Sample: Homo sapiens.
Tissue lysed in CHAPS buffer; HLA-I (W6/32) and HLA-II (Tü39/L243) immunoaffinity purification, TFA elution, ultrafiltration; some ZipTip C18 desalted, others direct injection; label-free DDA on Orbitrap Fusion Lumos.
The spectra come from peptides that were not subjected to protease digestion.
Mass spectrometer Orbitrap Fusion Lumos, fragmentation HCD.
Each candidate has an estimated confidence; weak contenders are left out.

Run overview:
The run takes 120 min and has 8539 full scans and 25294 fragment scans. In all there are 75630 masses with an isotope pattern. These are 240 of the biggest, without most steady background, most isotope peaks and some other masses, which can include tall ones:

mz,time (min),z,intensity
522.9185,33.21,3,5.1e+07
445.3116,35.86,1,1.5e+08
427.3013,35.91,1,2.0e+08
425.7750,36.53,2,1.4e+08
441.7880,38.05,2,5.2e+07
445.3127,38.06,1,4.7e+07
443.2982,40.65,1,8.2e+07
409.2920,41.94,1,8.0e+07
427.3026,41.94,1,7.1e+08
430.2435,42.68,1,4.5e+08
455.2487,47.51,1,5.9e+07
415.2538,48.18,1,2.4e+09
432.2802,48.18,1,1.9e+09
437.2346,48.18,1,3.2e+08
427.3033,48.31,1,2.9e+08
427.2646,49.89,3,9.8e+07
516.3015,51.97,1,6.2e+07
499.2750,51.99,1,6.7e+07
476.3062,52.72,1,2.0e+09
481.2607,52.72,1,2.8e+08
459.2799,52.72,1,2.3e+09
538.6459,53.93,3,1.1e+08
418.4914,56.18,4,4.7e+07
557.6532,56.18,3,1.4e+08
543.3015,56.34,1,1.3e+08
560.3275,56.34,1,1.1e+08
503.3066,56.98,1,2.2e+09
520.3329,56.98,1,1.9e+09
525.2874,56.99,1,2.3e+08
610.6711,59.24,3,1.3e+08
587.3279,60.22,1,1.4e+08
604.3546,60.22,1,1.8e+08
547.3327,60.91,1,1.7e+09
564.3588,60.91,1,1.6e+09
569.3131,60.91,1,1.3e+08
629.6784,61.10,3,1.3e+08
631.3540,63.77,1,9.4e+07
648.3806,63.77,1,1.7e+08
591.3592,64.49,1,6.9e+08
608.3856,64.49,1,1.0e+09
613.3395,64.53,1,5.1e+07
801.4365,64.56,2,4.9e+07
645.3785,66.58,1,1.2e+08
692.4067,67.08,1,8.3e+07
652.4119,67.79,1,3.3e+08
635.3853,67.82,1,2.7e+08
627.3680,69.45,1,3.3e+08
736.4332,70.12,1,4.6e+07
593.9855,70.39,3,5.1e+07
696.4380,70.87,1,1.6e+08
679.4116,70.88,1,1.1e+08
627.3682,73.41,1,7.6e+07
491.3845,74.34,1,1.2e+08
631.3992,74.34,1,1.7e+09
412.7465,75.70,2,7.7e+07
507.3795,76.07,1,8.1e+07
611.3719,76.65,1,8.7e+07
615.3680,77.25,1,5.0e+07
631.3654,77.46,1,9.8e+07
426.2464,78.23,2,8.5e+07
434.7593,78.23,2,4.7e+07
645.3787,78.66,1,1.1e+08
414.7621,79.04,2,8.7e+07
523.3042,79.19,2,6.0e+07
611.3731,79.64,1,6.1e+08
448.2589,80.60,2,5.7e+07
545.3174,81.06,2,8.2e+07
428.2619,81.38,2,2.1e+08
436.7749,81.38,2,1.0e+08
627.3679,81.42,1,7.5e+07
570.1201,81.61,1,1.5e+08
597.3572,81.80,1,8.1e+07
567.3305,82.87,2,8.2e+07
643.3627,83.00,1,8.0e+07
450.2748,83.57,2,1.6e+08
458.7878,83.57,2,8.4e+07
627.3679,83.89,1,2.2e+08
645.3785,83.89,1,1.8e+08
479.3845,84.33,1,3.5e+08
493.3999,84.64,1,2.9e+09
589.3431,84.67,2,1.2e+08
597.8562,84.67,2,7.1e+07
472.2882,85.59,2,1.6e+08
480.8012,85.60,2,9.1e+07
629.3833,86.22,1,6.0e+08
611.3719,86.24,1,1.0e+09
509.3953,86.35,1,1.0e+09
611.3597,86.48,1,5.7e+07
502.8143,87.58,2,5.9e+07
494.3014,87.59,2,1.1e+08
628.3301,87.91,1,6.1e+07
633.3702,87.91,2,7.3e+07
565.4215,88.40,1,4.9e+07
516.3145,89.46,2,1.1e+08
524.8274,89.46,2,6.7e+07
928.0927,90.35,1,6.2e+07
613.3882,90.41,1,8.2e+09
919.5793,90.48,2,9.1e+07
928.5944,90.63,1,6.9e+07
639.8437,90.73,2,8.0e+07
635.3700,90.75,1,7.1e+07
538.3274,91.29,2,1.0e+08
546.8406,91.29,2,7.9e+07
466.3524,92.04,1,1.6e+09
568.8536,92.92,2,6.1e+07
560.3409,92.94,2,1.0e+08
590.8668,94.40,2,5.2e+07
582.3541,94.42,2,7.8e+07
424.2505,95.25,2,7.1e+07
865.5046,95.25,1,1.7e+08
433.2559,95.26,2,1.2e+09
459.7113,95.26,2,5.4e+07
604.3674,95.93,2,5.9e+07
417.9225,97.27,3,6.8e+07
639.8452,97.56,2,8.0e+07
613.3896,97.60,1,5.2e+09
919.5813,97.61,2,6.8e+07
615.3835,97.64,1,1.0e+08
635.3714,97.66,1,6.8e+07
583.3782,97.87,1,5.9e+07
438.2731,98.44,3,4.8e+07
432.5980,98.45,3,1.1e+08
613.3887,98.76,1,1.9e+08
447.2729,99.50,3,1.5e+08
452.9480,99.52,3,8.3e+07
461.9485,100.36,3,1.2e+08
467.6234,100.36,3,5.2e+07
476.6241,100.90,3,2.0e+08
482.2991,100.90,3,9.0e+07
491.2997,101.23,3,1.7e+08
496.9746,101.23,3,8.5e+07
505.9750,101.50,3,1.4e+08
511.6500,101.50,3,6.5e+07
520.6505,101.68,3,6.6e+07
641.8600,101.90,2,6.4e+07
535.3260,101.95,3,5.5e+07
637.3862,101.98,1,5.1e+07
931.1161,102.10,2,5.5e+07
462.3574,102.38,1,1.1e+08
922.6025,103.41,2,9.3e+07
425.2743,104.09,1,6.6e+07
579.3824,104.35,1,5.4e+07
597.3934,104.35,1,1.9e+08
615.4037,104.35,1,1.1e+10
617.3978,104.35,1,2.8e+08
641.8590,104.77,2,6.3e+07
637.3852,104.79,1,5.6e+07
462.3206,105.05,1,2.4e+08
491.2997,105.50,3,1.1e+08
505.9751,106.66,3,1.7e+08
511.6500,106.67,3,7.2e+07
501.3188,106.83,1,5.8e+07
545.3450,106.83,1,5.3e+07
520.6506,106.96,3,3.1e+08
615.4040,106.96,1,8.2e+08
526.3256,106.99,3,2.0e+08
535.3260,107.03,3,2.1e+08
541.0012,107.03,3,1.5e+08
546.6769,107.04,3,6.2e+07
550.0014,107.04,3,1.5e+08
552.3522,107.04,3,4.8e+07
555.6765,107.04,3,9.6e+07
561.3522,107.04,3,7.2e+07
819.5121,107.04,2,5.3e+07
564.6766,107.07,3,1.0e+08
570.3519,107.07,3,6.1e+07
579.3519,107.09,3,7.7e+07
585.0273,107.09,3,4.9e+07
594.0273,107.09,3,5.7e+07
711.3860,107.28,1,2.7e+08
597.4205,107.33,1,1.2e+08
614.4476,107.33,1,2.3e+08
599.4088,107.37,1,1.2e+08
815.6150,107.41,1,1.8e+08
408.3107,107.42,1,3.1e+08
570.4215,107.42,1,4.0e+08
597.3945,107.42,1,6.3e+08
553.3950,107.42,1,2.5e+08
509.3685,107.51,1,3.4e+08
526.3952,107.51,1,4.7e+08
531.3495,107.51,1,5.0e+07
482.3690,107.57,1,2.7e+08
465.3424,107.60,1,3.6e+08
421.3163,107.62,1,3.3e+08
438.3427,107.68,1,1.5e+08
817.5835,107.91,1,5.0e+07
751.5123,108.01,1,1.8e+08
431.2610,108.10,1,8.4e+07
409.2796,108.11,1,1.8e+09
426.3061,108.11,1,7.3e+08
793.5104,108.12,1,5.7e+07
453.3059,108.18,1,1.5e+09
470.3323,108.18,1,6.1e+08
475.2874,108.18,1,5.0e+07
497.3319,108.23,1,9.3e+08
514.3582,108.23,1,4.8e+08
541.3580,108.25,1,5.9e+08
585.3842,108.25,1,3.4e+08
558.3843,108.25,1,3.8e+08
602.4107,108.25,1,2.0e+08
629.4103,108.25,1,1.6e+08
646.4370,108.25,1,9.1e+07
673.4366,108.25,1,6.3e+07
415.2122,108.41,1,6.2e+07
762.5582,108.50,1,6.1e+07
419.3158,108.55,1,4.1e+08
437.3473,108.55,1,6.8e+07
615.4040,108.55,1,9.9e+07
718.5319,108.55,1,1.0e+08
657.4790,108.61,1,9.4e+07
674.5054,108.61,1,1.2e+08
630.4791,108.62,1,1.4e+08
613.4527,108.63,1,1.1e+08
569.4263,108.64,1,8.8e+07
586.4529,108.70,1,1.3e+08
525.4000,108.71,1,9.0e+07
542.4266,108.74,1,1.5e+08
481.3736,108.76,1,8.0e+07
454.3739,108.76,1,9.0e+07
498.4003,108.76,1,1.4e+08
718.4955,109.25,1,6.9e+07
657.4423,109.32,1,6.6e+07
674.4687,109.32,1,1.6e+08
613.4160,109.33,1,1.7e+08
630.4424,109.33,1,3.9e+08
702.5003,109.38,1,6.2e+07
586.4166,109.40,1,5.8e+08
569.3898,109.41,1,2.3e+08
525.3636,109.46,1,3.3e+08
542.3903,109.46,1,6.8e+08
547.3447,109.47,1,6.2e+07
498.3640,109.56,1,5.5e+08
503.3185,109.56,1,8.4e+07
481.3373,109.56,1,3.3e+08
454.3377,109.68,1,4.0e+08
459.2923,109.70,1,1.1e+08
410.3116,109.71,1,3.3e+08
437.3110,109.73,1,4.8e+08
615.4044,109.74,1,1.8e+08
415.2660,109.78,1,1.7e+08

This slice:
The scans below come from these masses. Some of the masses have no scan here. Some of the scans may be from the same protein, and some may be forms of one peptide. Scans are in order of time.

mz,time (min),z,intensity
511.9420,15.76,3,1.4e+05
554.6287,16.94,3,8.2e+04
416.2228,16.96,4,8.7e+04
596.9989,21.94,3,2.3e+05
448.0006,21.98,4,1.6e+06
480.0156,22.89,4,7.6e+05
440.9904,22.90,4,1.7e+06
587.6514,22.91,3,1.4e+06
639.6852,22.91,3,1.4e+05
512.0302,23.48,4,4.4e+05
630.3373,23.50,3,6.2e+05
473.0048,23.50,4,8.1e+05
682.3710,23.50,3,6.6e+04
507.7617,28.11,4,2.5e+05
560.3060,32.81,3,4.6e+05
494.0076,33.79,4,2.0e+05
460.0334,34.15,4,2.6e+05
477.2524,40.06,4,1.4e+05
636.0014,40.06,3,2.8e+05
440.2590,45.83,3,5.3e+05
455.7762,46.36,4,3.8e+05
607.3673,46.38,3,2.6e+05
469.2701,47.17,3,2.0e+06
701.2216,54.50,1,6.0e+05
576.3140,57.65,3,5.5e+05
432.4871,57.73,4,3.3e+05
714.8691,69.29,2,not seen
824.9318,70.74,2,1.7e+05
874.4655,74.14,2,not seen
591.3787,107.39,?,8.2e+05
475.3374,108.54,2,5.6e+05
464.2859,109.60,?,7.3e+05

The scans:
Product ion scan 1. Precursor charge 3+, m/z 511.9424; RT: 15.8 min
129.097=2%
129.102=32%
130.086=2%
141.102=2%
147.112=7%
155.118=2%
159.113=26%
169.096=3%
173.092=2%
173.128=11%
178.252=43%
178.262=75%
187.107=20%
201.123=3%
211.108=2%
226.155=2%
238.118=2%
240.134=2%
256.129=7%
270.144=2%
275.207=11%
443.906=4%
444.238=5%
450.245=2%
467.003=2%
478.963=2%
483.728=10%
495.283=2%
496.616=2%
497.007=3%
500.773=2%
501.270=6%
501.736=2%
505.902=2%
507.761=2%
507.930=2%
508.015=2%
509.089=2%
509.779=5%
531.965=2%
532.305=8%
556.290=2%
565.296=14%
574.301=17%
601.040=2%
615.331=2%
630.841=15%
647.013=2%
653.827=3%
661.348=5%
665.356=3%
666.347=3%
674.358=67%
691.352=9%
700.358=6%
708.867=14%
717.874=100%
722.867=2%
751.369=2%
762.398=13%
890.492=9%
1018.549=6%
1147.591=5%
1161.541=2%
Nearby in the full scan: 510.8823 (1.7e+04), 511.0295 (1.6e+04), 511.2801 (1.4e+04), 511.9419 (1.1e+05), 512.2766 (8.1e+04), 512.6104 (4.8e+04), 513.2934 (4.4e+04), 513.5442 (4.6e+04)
Proposed sequence: VSSIEQKTEGAEKK
Match confidence: 99%
Source protein: 14-3-3 protein zeta/delta (YWHAZ, P63104)
Ion assignments:
y1-H2O	129.102
y1-NH3	130.086
y1	147.112
a2	159.113
b2-H2O	169.096
internal-SI-CO	173.128
b2	187.107
internal-SI	201.123
b3-H2O	256.129
y2	275.207
y9-H2O^2+	500.773
y9-NH3^2+	501.270
y9^2+	509.779
y5	532.305
y10-H2O^2+	565.296
y10^2+	574.301
y11^2+	630.841
y6	661.348
y12-H2O^2+	665.356
y12^2+	674.358
y13-H2O^2+	708.867
y13^2+	717.874
y7	762.398
y8	890.492
y9	1018.549
y10	1147.591

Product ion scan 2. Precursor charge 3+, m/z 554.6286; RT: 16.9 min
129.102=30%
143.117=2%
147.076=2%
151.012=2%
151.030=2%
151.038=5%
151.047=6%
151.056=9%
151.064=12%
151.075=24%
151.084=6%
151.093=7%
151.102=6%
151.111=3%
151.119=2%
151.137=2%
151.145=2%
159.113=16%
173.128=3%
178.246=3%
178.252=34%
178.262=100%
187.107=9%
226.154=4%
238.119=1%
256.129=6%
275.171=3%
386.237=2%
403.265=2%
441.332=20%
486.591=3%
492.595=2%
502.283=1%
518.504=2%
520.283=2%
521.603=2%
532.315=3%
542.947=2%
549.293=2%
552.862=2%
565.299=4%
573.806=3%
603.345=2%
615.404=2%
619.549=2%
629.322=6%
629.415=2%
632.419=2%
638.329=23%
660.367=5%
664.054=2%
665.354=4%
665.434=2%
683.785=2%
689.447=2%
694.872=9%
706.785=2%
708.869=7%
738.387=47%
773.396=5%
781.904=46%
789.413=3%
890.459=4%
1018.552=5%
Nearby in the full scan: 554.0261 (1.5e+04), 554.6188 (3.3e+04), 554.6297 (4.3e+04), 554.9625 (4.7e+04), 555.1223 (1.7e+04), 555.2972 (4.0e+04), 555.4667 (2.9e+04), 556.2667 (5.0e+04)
Relative to scan 1, the neutral mass is about 128.06 Da heavier. Recurring here: scan 1's b2. Moved by the same mass: that scan's y1 to 275.171 (y2 here), y2 to 403.265 (y3 here), y5 to 660.367 (y6 here), y6 to 789.413 (y7 here), y7 to 890.459 (y8 here).
Proposed sequence: VSSIEQKTEGAEKKQ
Match confidence: 99%
Source protein: 14-3-3 protein zeta/delta (YWHAZ, P63104)
Ion assignments:
y1	147.076
a2	159.113
b2	187.107
b3-H2O	256.129
y2	275.171
y3-NH3	386.237
y3	403.265
y13^3+	492.595
y14^3+	521.603
y10-NH3^2+	565.299
y10^2+	573.806
y5	603.345
y11-H2O^2+	629.322
y11^2+	638.329
y6	660.367
y12^2+	694.872
y13^2+	738.387
y14-NH3^2+	773.396
y14^2+	781.904
y7	789.413
y8	890.459
y9	1018.552

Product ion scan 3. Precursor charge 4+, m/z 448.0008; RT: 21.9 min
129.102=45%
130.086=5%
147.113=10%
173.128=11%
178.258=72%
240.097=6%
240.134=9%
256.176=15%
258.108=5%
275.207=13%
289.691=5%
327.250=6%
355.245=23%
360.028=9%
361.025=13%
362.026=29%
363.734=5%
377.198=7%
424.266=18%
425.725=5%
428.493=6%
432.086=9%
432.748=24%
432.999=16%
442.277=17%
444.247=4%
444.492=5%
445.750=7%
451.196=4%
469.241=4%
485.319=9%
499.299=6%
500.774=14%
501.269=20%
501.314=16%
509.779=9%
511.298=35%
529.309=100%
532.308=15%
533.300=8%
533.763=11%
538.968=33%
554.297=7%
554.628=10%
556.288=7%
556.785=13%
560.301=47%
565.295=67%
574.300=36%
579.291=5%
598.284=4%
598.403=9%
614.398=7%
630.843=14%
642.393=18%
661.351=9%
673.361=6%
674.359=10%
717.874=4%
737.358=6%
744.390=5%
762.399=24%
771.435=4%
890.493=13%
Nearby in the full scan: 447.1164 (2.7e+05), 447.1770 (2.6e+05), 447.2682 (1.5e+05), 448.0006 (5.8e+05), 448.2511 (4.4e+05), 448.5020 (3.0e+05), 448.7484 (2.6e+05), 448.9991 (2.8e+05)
Relative to scan 1, this peptide measures about 255.17 Da heavier. The peaks in common include that scan's y6, y7, y8, y9^2+, y10^2+, y11^2+, y12^2+ and y13^2+. Shifted by that mass: scan 1's b2 to 442.277 (b4 here).
Proposed sequence: RVVSSIEQKTEGAEKK
Match confidence: 99%
Source protein: 14-3-3 protein zeta/delta (YWHAZ, P63104)
Ion assignments:
y1-H2O	129.102
y1-NH3	130.086
y1	147.113
internal-EQ-H2O	240.097
b2	256.176
internal-EQ	258.108
y2	275.207
a3	327.250
b3	355.245
b4-H2O	424.266
b4	442.277
y8^2+	445.750
y9-H2O^2+	500.774
y9-NH3^2+	501.269
a5	501.314
y9^2+	509.779
b5-H2O	511.298
b5	529.309
y5	532.308
y10-H2O^2+	565.295
y10^2+	574.300
a6	614.398
y11^2+	630.843
b6	642.393
y6	661.351
y12^2+	674.359
y13^2+	717.874
y7-H2O	744.390
y7	762.399
b7	771.435
y8	890.493
Likely interfering peptide: ISRIKQSELSAKM[+15.9949]RE (4+, m/z 448.75): y3 451.196, y4 579.291, b5 598.403, y6 737.358

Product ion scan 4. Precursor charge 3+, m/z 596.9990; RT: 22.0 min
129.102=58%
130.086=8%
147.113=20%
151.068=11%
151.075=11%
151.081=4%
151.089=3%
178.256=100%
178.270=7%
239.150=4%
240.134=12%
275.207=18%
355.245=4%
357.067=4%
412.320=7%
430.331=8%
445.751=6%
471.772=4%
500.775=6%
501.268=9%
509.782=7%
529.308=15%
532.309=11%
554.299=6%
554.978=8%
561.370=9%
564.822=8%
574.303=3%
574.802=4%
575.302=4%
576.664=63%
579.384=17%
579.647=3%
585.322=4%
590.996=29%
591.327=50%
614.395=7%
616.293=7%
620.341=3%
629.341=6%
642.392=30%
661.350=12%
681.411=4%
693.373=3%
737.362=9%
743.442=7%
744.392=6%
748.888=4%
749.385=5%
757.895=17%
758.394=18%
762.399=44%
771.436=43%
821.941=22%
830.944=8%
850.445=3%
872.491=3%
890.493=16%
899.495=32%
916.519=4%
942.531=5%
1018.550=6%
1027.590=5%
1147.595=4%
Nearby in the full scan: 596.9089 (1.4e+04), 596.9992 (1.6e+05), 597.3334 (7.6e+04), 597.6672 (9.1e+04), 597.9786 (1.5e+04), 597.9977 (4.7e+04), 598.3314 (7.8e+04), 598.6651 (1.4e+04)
Same neutral mass as scan 3, in a different charge state and at about the same time. Shared peaks include that scan's y2, y5, y6, y7, y8, y8^2+, y9^2+ and y10^2+.
Proposed sequence: RVVSSIEQKTEGAEKK
Match confidence: 99%
Source protein: 14-3-3 protein zeta/delta (YWHAZ, P63104)
Ion assignments:
y1-H2O	129.102
y1-NH3	130.086
y1	147.113
b2-NH3	239.150
y2	275.207
b3	355.245
y8^2+	445.751
y9-H2O^2+	500.775
y9-NH3^2+	501.268
y9^2+	509.782
b5	529.308
y5	532.309
b10^2+	564.822
y10^2+	574.303
y10^2+ iso1	574.802
y10^2+ iso2	575.302
precursor-H2O^3+	590.996
precursor-NH3^3+	591.327
a6	614.395
b11-H2O^2+	620.341
b11^2+	629.341
b6	642.392
y6	661.350
b13^2+	693.373
a7	743.442
y7-H2O	744.392
b14-H2O^2+	748.888
b14-NH3^2+	749.385
b14^2+	757.895
b14^2+ iso1	758.394
y7	762.399
b7	771.436
b15^2+	821.941
y8-H2O	872.491
y8	890.493
b8	899.495
y9	1018.550
b9	1027.590
y10	1147.595

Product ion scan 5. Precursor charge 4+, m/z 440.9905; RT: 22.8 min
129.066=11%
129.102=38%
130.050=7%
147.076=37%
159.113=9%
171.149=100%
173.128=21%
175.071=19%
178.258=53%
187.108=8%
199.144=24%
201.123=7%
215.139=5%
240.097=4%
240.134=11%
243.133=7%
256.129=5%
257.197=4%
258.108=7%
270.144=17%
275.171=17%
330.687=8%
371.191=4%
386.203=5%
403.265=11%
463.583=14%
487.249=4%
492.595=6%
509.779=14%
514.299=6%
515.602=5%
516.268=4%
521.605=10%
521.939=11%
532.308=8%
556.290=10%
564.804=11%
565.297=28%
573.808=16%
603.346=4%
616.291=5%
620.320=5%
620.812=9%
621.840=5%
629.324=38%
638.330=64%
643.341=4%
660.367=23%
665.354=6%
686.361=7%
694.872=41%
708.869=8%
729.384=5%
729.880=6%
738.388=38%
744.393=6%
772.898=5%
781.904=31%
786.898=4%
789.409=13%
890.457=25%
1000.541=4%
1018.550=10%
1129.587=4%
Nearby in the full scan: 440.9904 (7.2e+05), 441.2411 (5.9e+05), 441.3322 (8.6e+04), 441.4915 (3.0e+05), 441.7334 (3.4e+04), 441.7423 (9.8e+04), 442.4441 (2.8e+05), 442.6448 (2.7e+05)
Against scan 2, the neutral mass is about 99.07 Da heavier. The peaks in common include scan 2's y9, y10^2+, y11^2+, y12^2+, y13^2+, y13^3+, y14^2+ and y14^3+.
Proposed sequence: VVSSIEQKTEGAEKKQ
Match confidence: 99%
Source protein: 14-3-3 protein zeta/delta (YWHAZ, P63104)
Ion assignments:
y1-H2O	129.066
y1-NH3	130.050
y1	147.076
internal-VS-CO	159.113
a2	171.149
internal-SI-CO	173.128
internal-SS	175.071
internal-VS	187.108
b2	199.144
internal-SI	201.123
internal-IE-CO	215.139
internal-EQ-H2O	240.097
internal-IE	243.133
internal-KK	257.197
internal-EQ	258.108
y2	275.171
y6^2+	330.687
internal-IEQ	371.191
y7-H2O^2+	386.203
y3	403.265
y12^3+	463.583
internal-EQKT	487.249
y13^3+	492.595
y9^2+	509.779
y4-H2O	514.299
y14^3+	521.605
y14^3+ iso1	521.939
y4	532.308
y10-H2O^2+	564.804
y10-NH3^2+	565.297
y10^2+	573.808
y5	603.346
y11-H2O^2+	629.324
y11^2+	638.330
y6-NH3	643.341
y6	660.367
y12-NH3^2+	686.361
y12^2+	694.872
y13-H2O^2+	729.384
y13-NH3^2+	729.880
y13^2+	738.388
y14-H2O^2+	772.898
y14^2+	781.904
y7	789.409
y8	890.457
y9-H2O	1000.541
y9	1018.550
y10-NH3	1129.587

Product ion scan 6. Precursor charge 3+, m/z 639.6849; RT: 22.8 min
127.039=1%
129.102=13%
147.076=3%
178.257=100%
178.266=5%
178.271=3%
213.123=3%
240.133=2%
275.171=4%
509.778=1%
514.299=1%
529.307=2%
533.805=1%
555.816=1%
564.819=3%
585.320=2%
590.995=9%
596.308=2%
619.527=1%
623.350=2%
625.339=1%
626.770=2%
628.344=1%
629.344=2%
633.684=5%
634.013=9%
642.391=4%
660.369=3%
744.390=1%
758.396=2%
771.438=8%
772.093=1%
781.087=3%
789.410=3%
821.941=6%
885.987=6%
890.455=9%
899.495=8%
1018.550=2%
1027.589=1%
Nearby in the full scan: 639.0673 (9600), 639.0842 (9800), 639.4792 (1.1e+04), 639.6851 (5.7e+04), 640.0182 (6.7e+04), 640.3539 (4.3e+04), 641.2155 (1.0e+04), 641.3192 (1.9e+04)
Against scan 4, this peptide measures about 128.06 Da heavier. Shared peaks include scan 4's b5, b6, b7, b8, b9, b10^2+, b11^2+ and b15^2+. Moved by the same mass: scan 4's y1 to 275.171 (y2 here), y5 to 660.369 (y6 here), y6 to 789.410 (y7 here), y7 to 890.455 (y8 here), y8 to 1018.550 (y9 here).
Proposed sequence: RVVSSIEQKTEGAEKKQ
Match confidence: 99%
Source protein: 14-3-3 protein zeta/delta (YWHAZ, P63104)
Ion assignments:
y1	147.076
y2	275.171
y9^2+	509.778
b9^2+	514.299
b5	529.307
b10-H2O^2+	555.816
b10^2+	564.819
b11^2+	629.344
precursor-H2O^3+	633.684
precursor-NH3^3+	634.013
b6	642.391
y6	660.369
b7	771.438
y7	789.410
b15^2+	821.941
b16^2+	885.987
y8	890.455
b8	899.495
y9	1018.550
b9	1027.589

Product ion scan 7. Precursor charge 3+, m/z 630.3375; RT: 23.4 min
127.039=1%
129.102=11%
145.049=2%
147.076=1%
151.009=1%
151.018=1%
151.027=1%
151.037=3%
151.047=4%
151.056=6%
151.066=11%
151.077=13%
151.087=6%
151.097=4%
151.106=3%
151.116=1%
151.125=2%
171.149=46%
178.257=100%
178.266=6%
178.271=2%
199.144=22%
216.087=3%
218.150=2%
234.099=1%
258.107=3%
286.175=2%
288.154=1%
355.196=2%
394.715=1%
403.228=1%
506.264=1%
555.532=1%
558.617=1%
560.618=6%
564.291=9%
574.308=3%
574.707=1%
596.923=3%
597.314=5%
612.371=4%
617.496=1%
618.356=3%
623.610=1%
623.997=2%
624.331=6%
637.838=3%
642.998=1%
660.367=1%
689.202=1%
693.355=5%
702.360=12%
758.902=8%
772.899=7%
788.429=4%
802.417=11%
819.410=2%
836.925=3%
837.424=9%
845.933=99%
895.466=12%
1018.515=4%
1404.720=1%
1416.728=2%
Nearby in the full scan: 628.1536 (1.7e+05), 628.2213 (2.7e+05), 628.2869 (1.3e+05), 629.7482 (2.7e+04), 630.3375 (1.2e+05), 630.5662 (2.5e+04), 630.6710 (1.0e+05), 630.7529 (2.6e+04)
Compared with scan 5, the neutral mass is about 128.06 Da heavier. The peaks in common include that scan's b2 and y1. Shifted by that mass, divided by the ion's charge: that scan's y2 to 403.228 (y3 here), y4 to 660.367 (y5 here), y6 to 788.429 (y7 here), y6^2+ to 394.715 (y7^2+ here), y8 to 1018.515 (y9 here).
Proposed sequence: VVSSIEQKTEGAEKKQQ
Match confidence: 99%
Source protein: 14-3-3 protein zeta/delta (YWHAZ, P63104)
Ion assignments:
y1	147.076
a2	171.149
b2	199.144
y2-NH3	258.107
b3	286.175
internal-SSI	288.154
b4-H2O	355.196
y7^2+	394.715
y3	403.228
y15^3+	564.291
y16^3+	597.314
precursor-H2O^3+	624.331
y11^2+	637.838
y5	660.367
y12-H2O^2+	693.355
y12^2+	702.360
y13^2+	758.902
y7	788.429
y14^2+	802.417
y15-H2O^2+	836.925
y15-NH3^2+	837.424
y15^2+	845.933
y16^2+	895.466
y9	1018.515

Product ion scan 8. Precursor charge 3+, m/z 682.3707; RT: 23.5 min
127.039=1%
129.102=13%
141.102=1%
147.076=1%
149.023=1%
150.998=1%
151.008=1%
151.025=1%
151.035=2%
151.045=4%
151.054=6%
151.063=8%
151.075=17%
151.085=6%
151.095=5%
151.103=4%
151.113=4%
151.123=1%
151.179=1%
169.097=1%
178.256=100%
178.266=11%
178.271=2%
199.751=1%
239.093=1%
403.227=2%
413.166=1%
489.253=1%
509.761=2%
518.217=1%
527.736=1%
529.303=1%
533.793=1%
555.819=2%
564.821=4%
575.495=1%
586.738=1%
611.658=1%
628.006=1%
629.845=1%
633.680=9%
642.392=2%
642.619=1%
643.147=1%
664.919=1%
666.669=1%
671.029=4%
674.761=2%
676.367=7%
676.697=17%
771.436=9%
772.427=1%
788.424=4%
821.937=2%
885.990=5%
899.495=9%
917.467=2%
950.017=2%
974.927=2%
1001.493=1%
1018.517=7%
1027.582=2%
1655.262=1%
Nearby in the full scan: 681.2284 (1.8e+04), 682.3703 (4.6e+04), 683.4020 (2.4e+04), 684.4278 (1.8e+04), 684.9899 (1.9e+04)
Relative to scan 6, the neutral mass is about 128.06 Da heavier. The peaks in common include that scan's b6, b7, b8, b9, b10^2+, b15^2+, b16^2+ and y1. Moved by the same mass: that scan's y2 to 403.227 (y3 here), y6 to 788.424 (y7 here), y7 to 917.467 (y8 here), y8 to 1018.517 (y9 here).
Proposed sequence: RVVSSIEQKTEGAEKKQQ
Match confidence: 99%
Source protein: 14-3-3 protein zeta/delta (YWHAZ, P63104)
Ion assignments:
y1	147.076
y3	403.227
y9^2+	509.761
b5	529.303
b10-H2O^2+	555.819
b10^2+	564.821
b6	642.392
precursor-H2O^3+	676.367
precursor-NH3^3+	676.697
b7	771.436
y7	788.424
b15^2+	821.937
b16^2+	885.990
b8	899.495
y8	917.467
b17^2+	950.017
y9-NH3	1001.493
y9	1018.517
b9	1027.582

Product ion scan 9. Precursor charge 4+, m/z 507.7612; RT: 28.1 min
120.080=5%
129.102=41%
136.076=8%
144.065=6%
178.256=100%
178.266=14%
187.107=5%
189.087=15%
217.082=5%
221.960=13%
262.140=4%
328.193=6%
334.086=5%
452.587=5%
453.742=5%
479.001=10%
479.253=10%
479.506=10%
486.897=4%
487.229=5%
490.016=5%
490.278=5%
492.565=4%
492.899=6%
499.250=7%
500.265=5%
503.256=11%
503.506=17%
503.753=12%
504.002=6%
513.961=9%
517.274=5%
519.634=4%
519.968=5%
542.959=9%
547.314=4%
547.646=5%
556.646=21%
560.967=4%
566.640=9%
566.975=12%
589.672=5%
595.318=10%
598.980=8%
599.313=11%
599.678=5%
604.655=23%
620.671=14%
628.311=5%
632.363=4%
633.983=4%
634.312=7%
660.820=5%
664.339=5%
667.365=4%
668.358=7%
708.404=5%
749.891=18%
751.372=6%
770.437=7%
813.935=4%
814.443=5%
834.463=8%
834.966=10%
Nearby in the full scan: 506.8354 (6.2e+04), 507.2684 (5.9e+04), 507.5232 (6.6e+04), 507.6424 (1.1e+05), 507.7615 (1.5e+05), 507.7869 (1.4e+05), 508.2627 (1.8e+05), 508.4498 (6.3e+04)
Proposed sequence: DTNAKYNSRAAQLYREK
Match confidence: 90%
Source protein: ADP-ribosylation factor GTPase-activating protein 3 (ARFGAP3, Q9NP61)
Ion assignments:
y1-H2O	129.102
immonium Y	136.076
a2	189.087
b2	217.082
y15^4+	453.742
y12^3+	500.265
precursor-H2O^4+	503.256
precursor-NH3^4+	503.506
precursor-NH3^4+ iso1	503.753
precursor-NH3^4+ iso2	504.002
y13^3+	542.959
y14^3+	566.640
y14^3+ iso1	566.975
y4	595.318
y15^3+	604.655
b12^2+	660.820
y11^2+	668.358
y5	708.404
y12^2+	749.891
y13^2+	813.935
y13^2+ iso1	814.443

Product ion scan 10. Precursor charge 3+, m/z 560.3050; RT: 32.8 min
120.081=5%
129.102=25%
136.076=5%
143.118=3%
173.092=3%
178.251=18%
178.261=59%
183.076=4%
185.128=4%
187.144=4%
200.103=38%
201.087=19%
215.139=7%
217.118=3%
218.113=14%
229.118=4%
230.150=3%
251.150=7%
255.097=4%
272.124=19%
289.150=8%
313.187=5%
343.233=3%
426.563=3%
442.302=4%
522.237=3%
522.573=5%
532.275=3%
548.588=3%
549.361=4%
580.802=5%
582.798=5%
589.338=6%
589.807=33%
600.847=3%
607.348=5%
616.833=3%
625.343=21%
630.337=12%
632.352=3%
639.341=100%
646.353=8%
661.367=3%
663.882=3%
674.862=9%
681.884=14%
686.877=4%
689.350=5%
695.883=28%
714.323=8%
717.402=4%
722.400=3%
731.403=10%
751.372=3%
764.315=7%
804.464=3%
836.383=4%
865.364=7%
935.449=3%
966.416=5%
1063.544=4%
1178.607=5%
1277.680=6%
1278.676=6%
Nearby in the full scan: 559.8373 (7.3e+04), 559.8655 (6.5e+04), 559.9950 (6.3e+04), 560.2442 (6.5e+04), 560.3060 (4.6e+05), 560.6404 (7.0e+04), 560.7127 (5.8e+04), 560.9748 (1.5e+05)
Proposed sequence: ITKVM[+15.9949]SKSSAEVIAQA
Match confidence: 99%
Source protein: Dihydropyrimidinase-related protein 2 (DPYSL2, Q16555)
Ion assignments:
internal-IA	185.128
a2	187.144
y2-H2O	200.103
y2-NH3	201.087
b2	215.139
y2	218.113
internal-EV	229.118
internal-TK	230.150
y3-NH3	272.124
y3	289.150
internal-IAQ	313.187
b3	343.233
b4	442.302
b11-H2O^2+	580.802
b5	589.338
b11^2+	589.807
b12^2+	639.341
b13-H2O^2+	686.877
b13^2+	695.883
b14-H2O^2+	722.400
b14^2+	731.403
b7	804.464
b11	1178.607
b12	1277.680
b12 iso1	1278.676

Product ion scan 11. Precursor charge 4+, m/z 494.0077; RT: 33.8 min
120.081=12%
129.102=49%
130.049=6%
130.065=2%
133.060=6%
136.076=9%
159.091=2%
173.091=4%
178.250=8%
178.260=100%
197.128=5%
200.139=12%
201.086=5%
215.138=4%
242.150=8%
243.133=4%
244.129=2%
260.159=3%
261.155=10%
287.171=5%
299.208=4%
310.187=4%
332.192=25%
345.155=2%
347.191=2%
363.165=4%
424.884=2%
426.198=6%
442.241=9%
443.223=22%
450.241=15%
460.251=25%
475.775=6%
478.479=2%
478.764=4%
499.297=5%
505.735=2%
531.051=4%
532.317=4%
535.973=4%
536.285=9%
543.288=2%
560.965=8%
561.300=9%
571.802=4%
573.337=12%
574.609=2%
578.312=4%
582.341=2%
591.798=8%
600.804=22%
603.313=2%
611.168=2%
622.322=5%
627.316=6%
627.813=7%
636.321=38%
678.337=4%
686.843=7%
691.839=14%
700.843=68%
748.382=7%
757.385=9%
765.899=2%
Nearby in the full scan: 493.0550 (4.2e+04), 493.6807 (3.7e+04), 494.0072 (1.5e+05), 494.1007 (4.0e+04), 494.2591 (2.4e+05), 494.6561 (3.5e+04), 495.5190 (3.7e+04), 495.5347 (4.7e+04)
Proposed sequence: DRVKKEWEEAELQAKN
Match confidence: 99%
Source protein: Amyloid beta precursor like protein 2 (APLP2, Q06481)
Ion assignments:
y1	133.060
immonium W	159.091
internal-EA-CO	173.091
internal-AK	200.139
internal-EA	201.086
internal-EL-CO	215.138
internal-LQ	242.150
internal-EL	243.133
y2-NH3	244.129
y2	261.155
y5^2+	287.171
y3	332.192
y4-H2O	442.241
y4-NH3	443.223
y4	460.251
b4	499.297
b8^2+	536.285
y5	573.337
b9-H2O^2+	591.798
b9^2+	600.804
b10-H2O^2+	627.316
b10-NH3^2+	627.813
b10^2+	636.321
b11-H2O^2+	691.839
b11^2+	700.843
b12-H2O^2+	748.382
b12^2+	757.385

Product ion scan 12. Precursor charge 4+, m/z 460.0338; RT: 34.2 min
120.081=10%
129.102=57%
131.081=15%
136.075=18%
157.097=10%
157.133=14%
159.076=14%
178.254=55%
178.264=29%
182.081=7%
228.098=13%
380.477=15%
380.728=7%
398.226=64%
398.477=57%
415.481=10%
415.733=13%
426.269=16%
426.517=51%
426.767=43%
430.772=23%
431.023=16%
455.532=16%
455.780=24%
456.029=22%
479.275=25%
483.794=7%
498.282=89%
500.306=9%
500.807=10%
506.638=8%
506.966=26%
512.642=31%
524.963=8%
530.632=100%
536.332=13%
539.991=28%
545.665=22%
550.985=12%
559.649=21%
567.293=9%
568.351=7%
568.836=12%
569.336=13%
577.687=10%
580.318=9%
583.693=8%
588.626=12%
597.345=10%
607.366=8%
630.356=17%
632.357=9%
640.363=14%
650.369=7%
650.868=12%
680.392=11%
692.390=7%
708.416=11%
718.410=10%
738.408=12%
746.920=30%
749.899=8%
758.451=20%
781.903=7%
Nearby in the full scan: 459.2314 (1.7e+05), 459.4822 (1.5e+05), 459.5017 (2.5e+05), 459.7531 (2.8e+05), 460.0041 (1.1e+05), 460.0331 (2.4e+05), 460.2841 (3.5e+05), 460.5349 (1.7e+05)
Proposed sequence: QQRAIKQIIKGRDVIA
Match confidence: 90%
Source protein: Eukaryotic initiation factor 4A-III (EIF4A3, P38919)
Ion assignments:
precursor-H2O^4+	455.532
precursor-NH3^4+	455.780
precursor-NH3^4+ iso1	456.029
b8^2+	483.794
b13^3+	512.642
b14^3+	545.665
b5-NH3	580.318
b5	597.345
y6	630.356
b6-NH3	708.416
y7	758.451

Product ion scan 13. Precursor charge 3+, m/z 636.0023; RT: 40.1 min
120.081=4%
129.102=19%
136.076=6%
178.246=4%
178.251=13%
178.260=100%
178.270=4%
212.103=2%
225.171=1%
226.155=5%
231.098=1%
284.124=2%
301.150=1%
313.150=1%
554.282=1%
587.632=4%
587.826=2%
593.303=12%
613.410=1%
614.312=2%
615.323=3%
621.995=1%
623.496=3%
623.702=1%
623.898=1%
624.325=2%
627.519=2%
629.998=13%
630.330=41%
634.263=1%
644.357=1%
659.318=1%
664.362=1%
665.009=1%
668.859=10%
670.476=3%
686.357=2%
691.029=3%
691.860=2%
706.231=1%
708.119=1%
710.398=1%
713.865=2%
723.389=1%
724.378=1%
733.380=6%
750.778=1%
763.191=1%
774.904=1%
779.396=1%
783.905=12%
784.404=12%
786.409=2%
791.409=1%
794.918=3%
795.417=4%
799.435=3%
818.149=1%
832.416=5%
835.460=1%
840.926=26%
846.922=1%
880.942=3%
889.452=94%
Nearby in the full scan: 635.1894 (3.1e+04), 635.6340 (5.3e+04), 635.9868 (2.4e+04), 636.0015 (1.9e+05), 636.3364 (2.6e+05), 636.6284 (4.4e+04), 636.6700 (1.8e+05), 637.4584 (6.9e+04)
Proposed sequence: KPNTEYAFRLAARSPQG
Match confidence: 99%
Source protein: Receptor-type tyrosine-protein phosphatase S (PTPRS, Q13332)
Ion assignments:
immonium F	120.081
immonium Y	136.076
internal-PN	212.103
b2	226.155
internal-TE	231.098
y3-NH3	284.124
y3	301.150
internal-PNT	313.150
b9^2+	554.282
y16^3+	593.303
y6	615.323
precursor-H2O^3+	629.998
precursor-NH3^3+	630.330
y12^2+	668.859
y7	686.357
y13-H2O^2+	724.378
y13^2+	733.380
y14-H2O^2+	774.904
y14^2+	783.905
y14^2+ iso1	784.404
b14-NH3^2+	794.918
b14-NH3^2+ iso1	795.417
y8	799.435
y15-NH3^2+	832.416
y15^2+	840.926
y16-NH3^2+	880.942
y16^2+	889.452

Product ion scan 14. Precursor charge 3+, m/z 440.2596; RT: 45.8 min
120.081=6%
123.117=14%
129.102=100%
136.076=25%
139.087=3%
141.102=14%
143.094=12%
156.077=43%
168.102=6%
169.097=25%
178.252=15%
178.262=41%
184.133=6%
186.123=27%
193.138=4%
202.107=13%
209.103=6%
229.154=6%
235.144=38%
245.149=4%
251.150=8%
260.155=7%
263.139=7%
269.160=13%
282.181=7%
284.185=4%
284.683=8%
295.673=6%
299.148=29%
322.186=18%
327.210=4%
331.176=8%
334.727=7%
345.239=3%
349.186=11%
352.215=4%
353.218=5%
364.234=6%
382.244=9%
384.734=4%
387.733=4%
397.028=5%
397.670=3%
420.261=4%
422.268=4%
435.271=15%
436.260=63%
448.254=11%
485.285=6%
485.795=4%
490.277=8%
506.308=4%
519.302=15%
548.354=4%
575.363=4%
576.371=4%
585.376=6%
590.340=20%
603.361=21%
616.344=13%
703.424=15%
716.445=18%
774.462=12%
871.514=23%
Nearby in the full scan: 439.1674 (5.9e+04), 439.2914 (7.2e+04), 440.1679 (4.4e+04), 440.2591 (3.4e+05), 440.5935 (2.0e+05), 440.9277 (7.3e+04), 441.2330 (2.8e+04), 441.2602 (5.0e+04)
Proposed sequence: GKYVPAIAHLIH
Match confidence: 99%
Source protein: Probable serine carboxypeptidase CPVL (CPVL, Q9H3G5)
Ion assignments:
immonium Y	136.076
y1	156.077
b2-NH3	169.097
b2	186.123
internal-AH	209.103
internal-YV-CO	235.144
y2-H2O	251.150
y4^2+	260.155
internal-YV	263.139
y2	269.160
internal-PAI	282.181
y5^2+	295.673
internal-IAH	322.186
b3-H2O	331.176
b3	349.186
y6^2+	352.215
internal-PAIA	353.218
y3-H2O	364.234
y3	382.244
y7^2+	387.733
a4	420.261
internal-IAHL	435.271
y8^2+	436.260
b4	448.254
y9^2+	485.795
internal-PAIAH	490.277
y4	519.302
y5	590.340
internal-PAIAHL	603.361
b6	616.344
y6	703.424
y7	774.462
y8	871.514

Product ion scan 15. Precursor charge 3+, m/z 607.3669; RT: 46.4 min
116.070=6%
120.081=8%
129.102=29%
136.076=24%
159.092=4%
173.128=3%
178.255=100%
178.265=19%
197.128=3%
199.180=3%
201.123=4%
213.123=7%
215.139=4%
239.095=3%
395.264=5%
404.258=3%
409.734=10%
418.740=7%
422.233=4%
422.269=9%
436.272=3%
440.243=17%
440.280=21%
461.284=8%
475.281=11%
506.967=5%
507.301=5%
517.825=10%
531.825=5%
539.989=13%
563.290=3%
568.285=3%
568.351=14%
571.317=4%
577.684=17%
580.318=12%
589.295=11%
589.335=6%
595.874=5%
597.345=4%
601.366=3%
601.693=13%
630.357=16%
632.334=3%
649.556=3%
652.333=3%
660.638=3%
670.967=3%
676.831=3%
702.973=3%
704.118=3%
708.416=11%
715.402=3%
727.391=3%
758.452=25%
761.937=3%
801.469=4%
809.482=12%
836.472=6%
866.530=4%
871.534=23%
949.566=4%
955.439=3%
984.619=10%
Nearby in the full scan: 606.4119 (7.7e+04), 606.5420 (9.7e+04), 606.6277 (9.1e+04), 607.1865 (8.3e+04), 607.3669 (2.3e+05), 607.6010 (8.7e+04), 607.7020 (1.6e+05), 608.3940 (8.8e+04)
Compared with scan 12, this peptide measures about 17.03 Da lighter. The peaks in common include scan 12's y6 and y7. Shifted by that mass, divided by the ion's charge: that scan's b5 to 580.318, b8^2+ to 475.281.
Proposed sequence: [-17.0265]-QQRAIKQIIKGRDVIA
Match confidence: 90%
Source protein: Eukaryotic initiation factor 4A-III (EIF4A3, P38919)
Ion assignments:
b7-H2O^2+	409.734
b7^2+	418.740
y8^2+	436.272
b8^2+	475.281
b9^2+	531.825
b5-NH3	563.290
b5	580.318
b10^2+	595.874
precursor-H2O^3+	601.366
precursor-NH3^3+	601.693
y6	630.357
b6	708.416
y7	758.452
b14^2+	809.482
b7	836.472
y8	871.534
b8	949.566
y9	984.619

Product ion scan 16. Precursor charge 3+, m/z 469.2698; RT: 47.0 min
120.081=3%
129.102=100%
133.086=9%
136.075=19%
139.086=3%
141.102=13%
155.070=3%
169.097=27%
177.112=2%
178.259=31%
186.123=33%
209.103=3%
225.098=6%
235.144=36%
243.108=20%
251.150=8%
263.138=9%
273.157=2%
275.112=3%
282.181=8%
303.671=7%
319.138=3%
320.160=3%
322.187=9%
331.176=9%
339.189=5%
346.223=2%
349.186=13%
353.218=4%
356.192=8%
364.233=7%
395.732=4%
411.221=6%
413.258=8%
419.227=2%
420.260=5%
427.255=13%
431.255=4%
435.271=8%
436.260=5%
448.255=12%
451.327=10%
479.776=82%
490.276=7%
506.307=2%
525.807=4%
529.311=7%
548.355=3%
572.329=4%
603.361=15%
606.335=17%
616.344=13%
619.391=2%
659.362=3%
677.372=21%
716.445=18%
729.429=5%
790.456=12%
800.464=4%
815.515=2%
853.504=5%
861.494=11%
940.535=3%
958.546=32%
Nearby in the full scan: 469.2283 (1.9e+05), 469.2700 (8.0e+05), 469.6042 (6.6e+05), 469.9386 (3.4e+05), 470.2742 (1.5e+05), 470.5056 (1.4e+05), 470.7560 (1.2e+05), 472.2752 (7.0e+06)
Relative to scan 14, this peptide measures about 87.03 Da heavier. The peaks in common include that scan's b2, b3, b4 and b6. Shifted by that mass, divided by the ion's charge: that scan's y1 to 243.108 (y2 here), y2 to 356.192 (y3 here), y4 to 606.335 (y5 here), y4^2+ to 303.671 (y5^2+ here), y5 to 677.372 (y6 here).
Proposed sequence: GKYVPAIAHLIHS
Match confidence: 99%
Source protein: Probable serine carboxypeptidase CPVL (CPVL, Q9H3G5)
Ion assignments:
immonium Y	136.075
b2-NH3	169.097
b2	186.123
internal-AH	209.103
y2-H2O	225.098
y4^2+	235.144
y2	243.108
internal-HL	251.150
internal-YV	263.138
b5^2+	273.157
internal-PAI	282.181
y5^2+	303.671
internal-IAH	322.187
b3-H2O	331.176
y6^2+	339.189
b3	349.186
internal-PAIA	353.218
y3	356.192
internal-HLI	364.233
y7^2+	395.732
a4	420.260
y8^2+	431.255
internal-IAHL	435.271
b4	448.255
y9^2+	479.776
internal-PAIAH	490.276
b10^2+	525.807
y10^2+	529.311
internal-PAIAHL	603.361
y5	606.335
b6	616.344
y6-H2O	659.362
y6	677.372
b7	729.429
y7	790.456
b8	800.464
y8	861.494
y9-H2O	940.535
y9	958.546

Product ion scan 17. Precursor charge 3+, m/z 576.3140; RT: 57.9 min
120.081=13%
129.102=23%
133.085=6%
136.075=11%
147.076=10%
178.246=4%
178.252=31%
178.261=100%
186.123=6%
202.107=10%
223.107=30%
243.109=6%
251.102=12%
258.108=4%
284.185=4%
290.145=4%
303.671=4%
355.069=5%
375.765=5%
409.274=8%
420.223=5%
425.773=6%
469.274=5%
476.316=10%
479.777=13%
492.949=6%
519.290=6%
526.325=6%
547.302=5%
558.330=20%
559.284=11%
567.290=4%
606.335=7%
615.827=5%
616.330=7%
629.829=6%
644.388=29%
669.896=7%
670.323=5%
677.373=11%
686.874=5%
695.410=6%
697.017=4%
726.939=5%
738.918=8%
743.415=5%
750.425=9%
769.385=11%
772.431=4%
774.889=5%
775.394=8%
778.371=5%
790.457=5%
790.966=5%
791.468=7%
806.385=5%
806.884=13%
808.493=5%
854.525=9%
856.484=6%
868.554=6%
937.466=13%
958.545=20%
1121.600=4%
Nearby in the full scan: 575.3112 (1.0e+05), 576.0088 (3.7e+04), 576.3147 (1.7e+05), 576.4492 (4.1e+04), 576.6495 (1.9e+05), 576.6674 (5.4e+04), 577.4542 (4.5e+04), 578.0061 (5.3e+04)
Compared with scan 16, the neutral mass is about 321.13 Da heavier. The peaks in common include scan 16's y2, y5, y5^2+, y6, y7, y9 and y9^2+. Shifted by that mass: scan 16's b3 to 670.323 (b6 here), b4 to 769.385 (b7 here), b8 to 1121.600 (b11 here).
Proposed sequence: SYAGKYVPAIAHLIHS
Match confidence: 99%
Source protein: Probable serine carboxypeptidase CPVL (CPVL, Q9H3G5)
Ion assignments:
immonium Y	136.075
a2	223.107
y2	243.109
b2	251.102
y5^2+	303.671
internal-YAGK	420.223
y4	469.274
y9^2+	479.777
y14^3+	492.949
y15^3+	547.302
y5	606.335
b12^2+	629.829
b6	670.323
y6	677.373
y14^2+	738.918
b7	769.385
y7	790.457
y9	958.545
b11	1121.600

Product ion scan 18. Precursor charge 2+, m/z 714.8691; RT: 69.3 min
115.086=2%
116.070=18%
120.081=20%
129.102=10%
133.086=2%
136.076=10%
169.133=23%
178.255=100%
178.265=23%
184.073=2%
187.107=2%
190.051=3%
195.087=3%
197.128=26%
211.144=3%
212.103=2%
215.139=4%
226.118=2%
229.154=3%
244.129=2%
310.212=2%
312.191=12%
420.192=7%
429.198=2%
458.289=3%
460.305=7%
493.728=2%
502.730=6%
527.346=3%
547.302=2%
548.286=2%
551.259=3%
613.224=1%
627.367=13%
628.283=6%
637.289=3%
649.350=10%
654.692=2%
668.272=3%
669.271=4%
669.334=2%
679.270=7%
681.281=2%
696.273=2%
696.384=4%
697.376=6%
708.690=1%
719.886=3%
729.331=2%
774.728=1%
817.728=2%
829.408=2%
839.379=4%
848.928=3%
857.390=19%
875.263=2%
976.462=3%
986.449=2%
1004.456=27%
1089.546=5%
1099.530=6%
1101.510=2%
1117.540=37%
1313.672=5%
Proposed sequence: GHAFGSATQFLPVP
Match confidence: 99%
Source protein: DNA-dependent protein kinase catalytic subunit (PRKDC, P78527)
Ion assignments:
y1	116.070
immonium F	120.081
b2	195.087
y2-H2O	197.128
y2	215.139
internal-LPV	310.212
y3	312.191
b9-H2O^2+	420.192
b9^2+	429.198
b10-H2O^2+	493.728
b10^2+	502.730
b7	628.283
b8	729.331
b9-H2O	839.379
b9	857.390
a10	976.462
b10-H2O	986.449
b10	1004.456
a11	1089.546
b11-H2O	1099.530
b11	1117.540
b13	1313.672

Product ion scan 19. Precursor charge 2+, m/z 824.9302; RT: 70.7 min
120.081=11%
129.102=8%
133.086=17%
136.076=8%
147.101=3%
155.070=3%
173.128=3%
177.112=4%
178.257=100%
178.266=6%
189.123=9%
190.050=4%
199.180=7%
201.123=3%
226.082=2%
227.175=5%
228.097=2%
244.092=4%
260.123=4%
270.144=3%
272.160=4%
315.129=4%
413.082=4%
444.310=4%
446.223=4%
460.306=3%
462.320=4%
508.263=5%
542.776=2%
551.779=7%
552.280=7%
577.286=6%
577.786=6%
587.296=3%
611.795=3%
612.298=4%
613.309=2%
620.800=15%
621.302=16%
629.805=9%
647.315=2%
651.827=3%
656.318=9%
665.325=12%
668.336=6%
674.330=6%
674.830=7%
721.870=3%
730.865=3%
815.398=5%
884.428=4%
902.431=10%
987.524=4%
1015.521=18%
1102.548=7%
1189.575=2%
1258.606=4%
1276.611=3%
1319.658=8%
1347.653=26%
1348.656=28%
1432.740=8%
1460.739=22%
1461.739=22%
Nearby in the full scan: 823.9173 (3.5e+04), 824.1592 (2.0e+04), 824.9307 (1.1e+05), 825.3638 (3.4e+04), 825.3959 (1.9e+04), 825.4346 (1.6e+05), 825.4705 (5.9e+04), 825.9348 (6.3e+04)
Proposed sequence: GPLREDFSLSSSALIG
Match confidence: 99%
Source protein: Amyloid beta precursor like protein 2 (APLP2, Q06481)
Ion assignments:
immonium F	120.081
y2	189.123
internal-SAL	272.160
b9^2+	508.263
b10-H2O^2+	542.776
b10^2+	551.779
b10^2+ iso1	552.280
b12-H2O^2+	629.805
b13-H2O^2+	665.325
b6	668.336
b13^2+	674.330
b13^2+ iso1	674.830
b14-H2O^2+	721.870
b14^2+	730.865
b7	815.398
b8-H2O	884.428
b8	902.431
a9	987.524
b9	1015.521
b10	1102.548
b11	1189.575
b12-H2O	1258.606
b12	1276.611
a13	1319.658
b13	1347.653
b13 iso1	1348.656
a14	1432.740
b14	1460.739
b14 iso1	1461.739

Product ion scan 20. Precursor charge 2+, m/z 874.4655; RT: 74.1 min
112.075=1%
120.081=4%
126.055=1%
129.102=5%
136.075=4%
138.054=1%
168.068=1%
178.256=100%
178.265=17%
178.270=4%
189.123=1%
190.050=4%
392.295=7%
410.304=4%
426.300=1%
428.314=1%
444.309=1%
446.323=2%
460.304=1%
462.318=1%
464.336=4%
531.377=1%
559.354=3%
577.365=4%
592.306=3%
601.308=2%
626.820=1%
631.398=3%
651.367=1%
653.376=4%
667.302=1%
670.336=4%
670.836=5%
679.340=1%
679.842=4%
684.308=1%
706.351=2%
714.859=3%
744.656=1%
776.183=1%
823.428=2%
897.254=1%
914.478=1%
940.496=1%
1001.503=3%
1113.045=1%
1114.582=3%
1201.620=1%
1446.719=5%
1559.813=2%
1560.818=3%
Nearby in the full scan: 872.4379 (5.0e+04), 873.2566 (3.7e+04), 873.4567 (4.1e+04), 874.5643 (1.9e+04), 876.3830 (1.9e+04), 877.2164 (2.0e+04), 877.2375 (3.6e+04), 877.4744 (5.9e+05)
Relative to scan 19, this peptide measures about 99.07 Da heavier. The peaks in common include that scan's y2. Moved by the same mass, divided by the ion's charge: scan 19's b7 to 914.478 (b8 here), b8 to 1001.503 (b9 here), b9 to 1114.582 (b10 here), b10 to 1201.620 (b11 here), b10^2+ to 601.308 (b11^2+ here).
Proposed sequence: VGPLREDFSLSSSALIG
Match confidence: 90%
Source protein: Amyloid beta precursor like protein 2 (APLP2, Q06481)
Ion assignments:
immonium F	120.081
a2	129.102
y2	189.123
b11-H2O^2+	592.306
b11^2+	601.308
b13-H2O^2+	679.340
b13-NH3^2+	679.842
b14-H2O^2+	714.859
b8	914.478
b9	1001.503
b10	1114.582
b11	1201.620
b14	1446.719
b15	1559.813
b15 iso1	1560.818

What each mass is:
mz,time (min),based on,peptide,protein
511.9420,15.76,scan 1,VSSIEQKTEGAEKK,YWHAZ
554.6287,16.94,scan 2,VSSIEQKTEGAEKKQ,YWHAZ
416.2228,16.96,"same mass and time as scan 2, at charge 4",VSSIEQKTEGAEKKQ,YWHAZ
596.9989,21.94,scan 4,RVVSSIEQKTEGAEKK,YWHAZ
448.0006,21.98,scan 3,RVVSSIEQKTEGAEKK,YWHAZ
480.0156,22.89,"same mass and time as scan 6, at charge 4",RVVSSIEQKTEGAEKKQ,YWHAZ
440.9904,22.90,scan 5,VVSSIEQKTEGAEKKQ,YWHAZ
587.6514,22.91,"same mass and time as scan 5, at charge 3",VVSSIEQKTEGAEKKQ,YWHAZ
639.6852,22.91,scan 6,RVVSSIEQKTEGAEKKQ,YWHAZ
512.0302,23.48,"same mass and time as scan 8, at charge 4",RVVSSIEQKTEGAEKKQQ,YWHAZ
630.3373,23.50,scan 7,VVSSIEQKTEGAEKKQQ,YWHAZ
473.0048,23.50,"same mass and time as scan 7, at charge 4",VVSSIEQKTEGAEKKQQ,YWHAZ
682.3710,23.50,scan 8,RVVSSIEQKTEGAEKKQQ,YWHAZ
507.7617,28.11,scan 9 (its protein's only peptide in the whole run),DTNAKYNSRAAQLYREK,ARFGAP3 (rests on one peptide)
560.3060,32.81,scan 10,ITKVM[+15.9949]SKSSAEVIAQA,DPYSL2
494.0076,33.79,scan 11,DRVKKEWEEAELQAKN,APLP2
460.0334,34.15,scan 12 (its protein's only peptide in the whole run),QQRAIKQIIKGRDVIA,EIF4A3 (rests on one peptide)
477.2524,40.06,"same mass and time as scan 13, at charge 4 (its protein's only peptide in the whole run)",KPNTEYAFRLAARSPQG,PTPRS (rests on one peptide)
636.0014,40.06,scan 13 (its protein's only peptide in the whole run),KPNTEYAFRLAARSPQG,PTPRS (rests on one peptide)
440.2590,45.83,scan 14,GKYVPAIAHLIH,CPVL
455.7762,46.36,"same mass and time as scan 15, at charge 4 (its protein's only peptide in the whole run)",[-17.0265]-QQRAIKQIIKGRDVIA,EIF4A3 (rests on one peptide)
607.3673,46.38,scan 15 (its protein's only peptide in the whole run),[-17.0265]-QQRAIKQIIKGRDVIA,EIF4A3 (rests on one peptide)
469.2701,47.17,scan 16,GKYVPAIAHLIHS,CPVL
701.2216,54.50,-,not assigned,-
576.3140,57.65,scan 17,SYAGKYVPAIAHLIHS,CPVL
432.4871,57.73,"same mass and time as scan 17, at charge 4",SYAGKYVPAIAHLIHS,CPVL
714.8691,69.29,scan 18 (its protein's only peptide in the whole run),GHAFGSATQFLPVP,PRKDC (rests on one peptide)
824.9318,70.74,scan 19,GPLREDFSLSSSALIG,APLP2
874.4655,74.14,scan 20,VGPLREDFSLSSSALIG,APLP2
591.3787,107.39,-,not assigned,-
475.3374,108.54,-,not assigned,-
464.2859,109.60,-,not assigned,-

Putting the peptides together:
- Scans 1, 2, 3, 4, 5, 6, 7 and 8: 7 peptides of 14-3-3 protein zeta/delta (YWHAZ, P63104). These scans cover residues 60-77 of its 245 residues.
- Scans 11, 19 and 20: 3 peptides of Amyloid beta precursor like protein 2 (APLP2, Q06481). These scans cover residues 406-421 and 681-697 of its 763 residues.
- Scans 14, 16 and 17: 3 peptides of Probable serine carboxypeptidase CPVL (CPVL, Q9H3G5). These scans cover residues 204-219 of its 476 residues.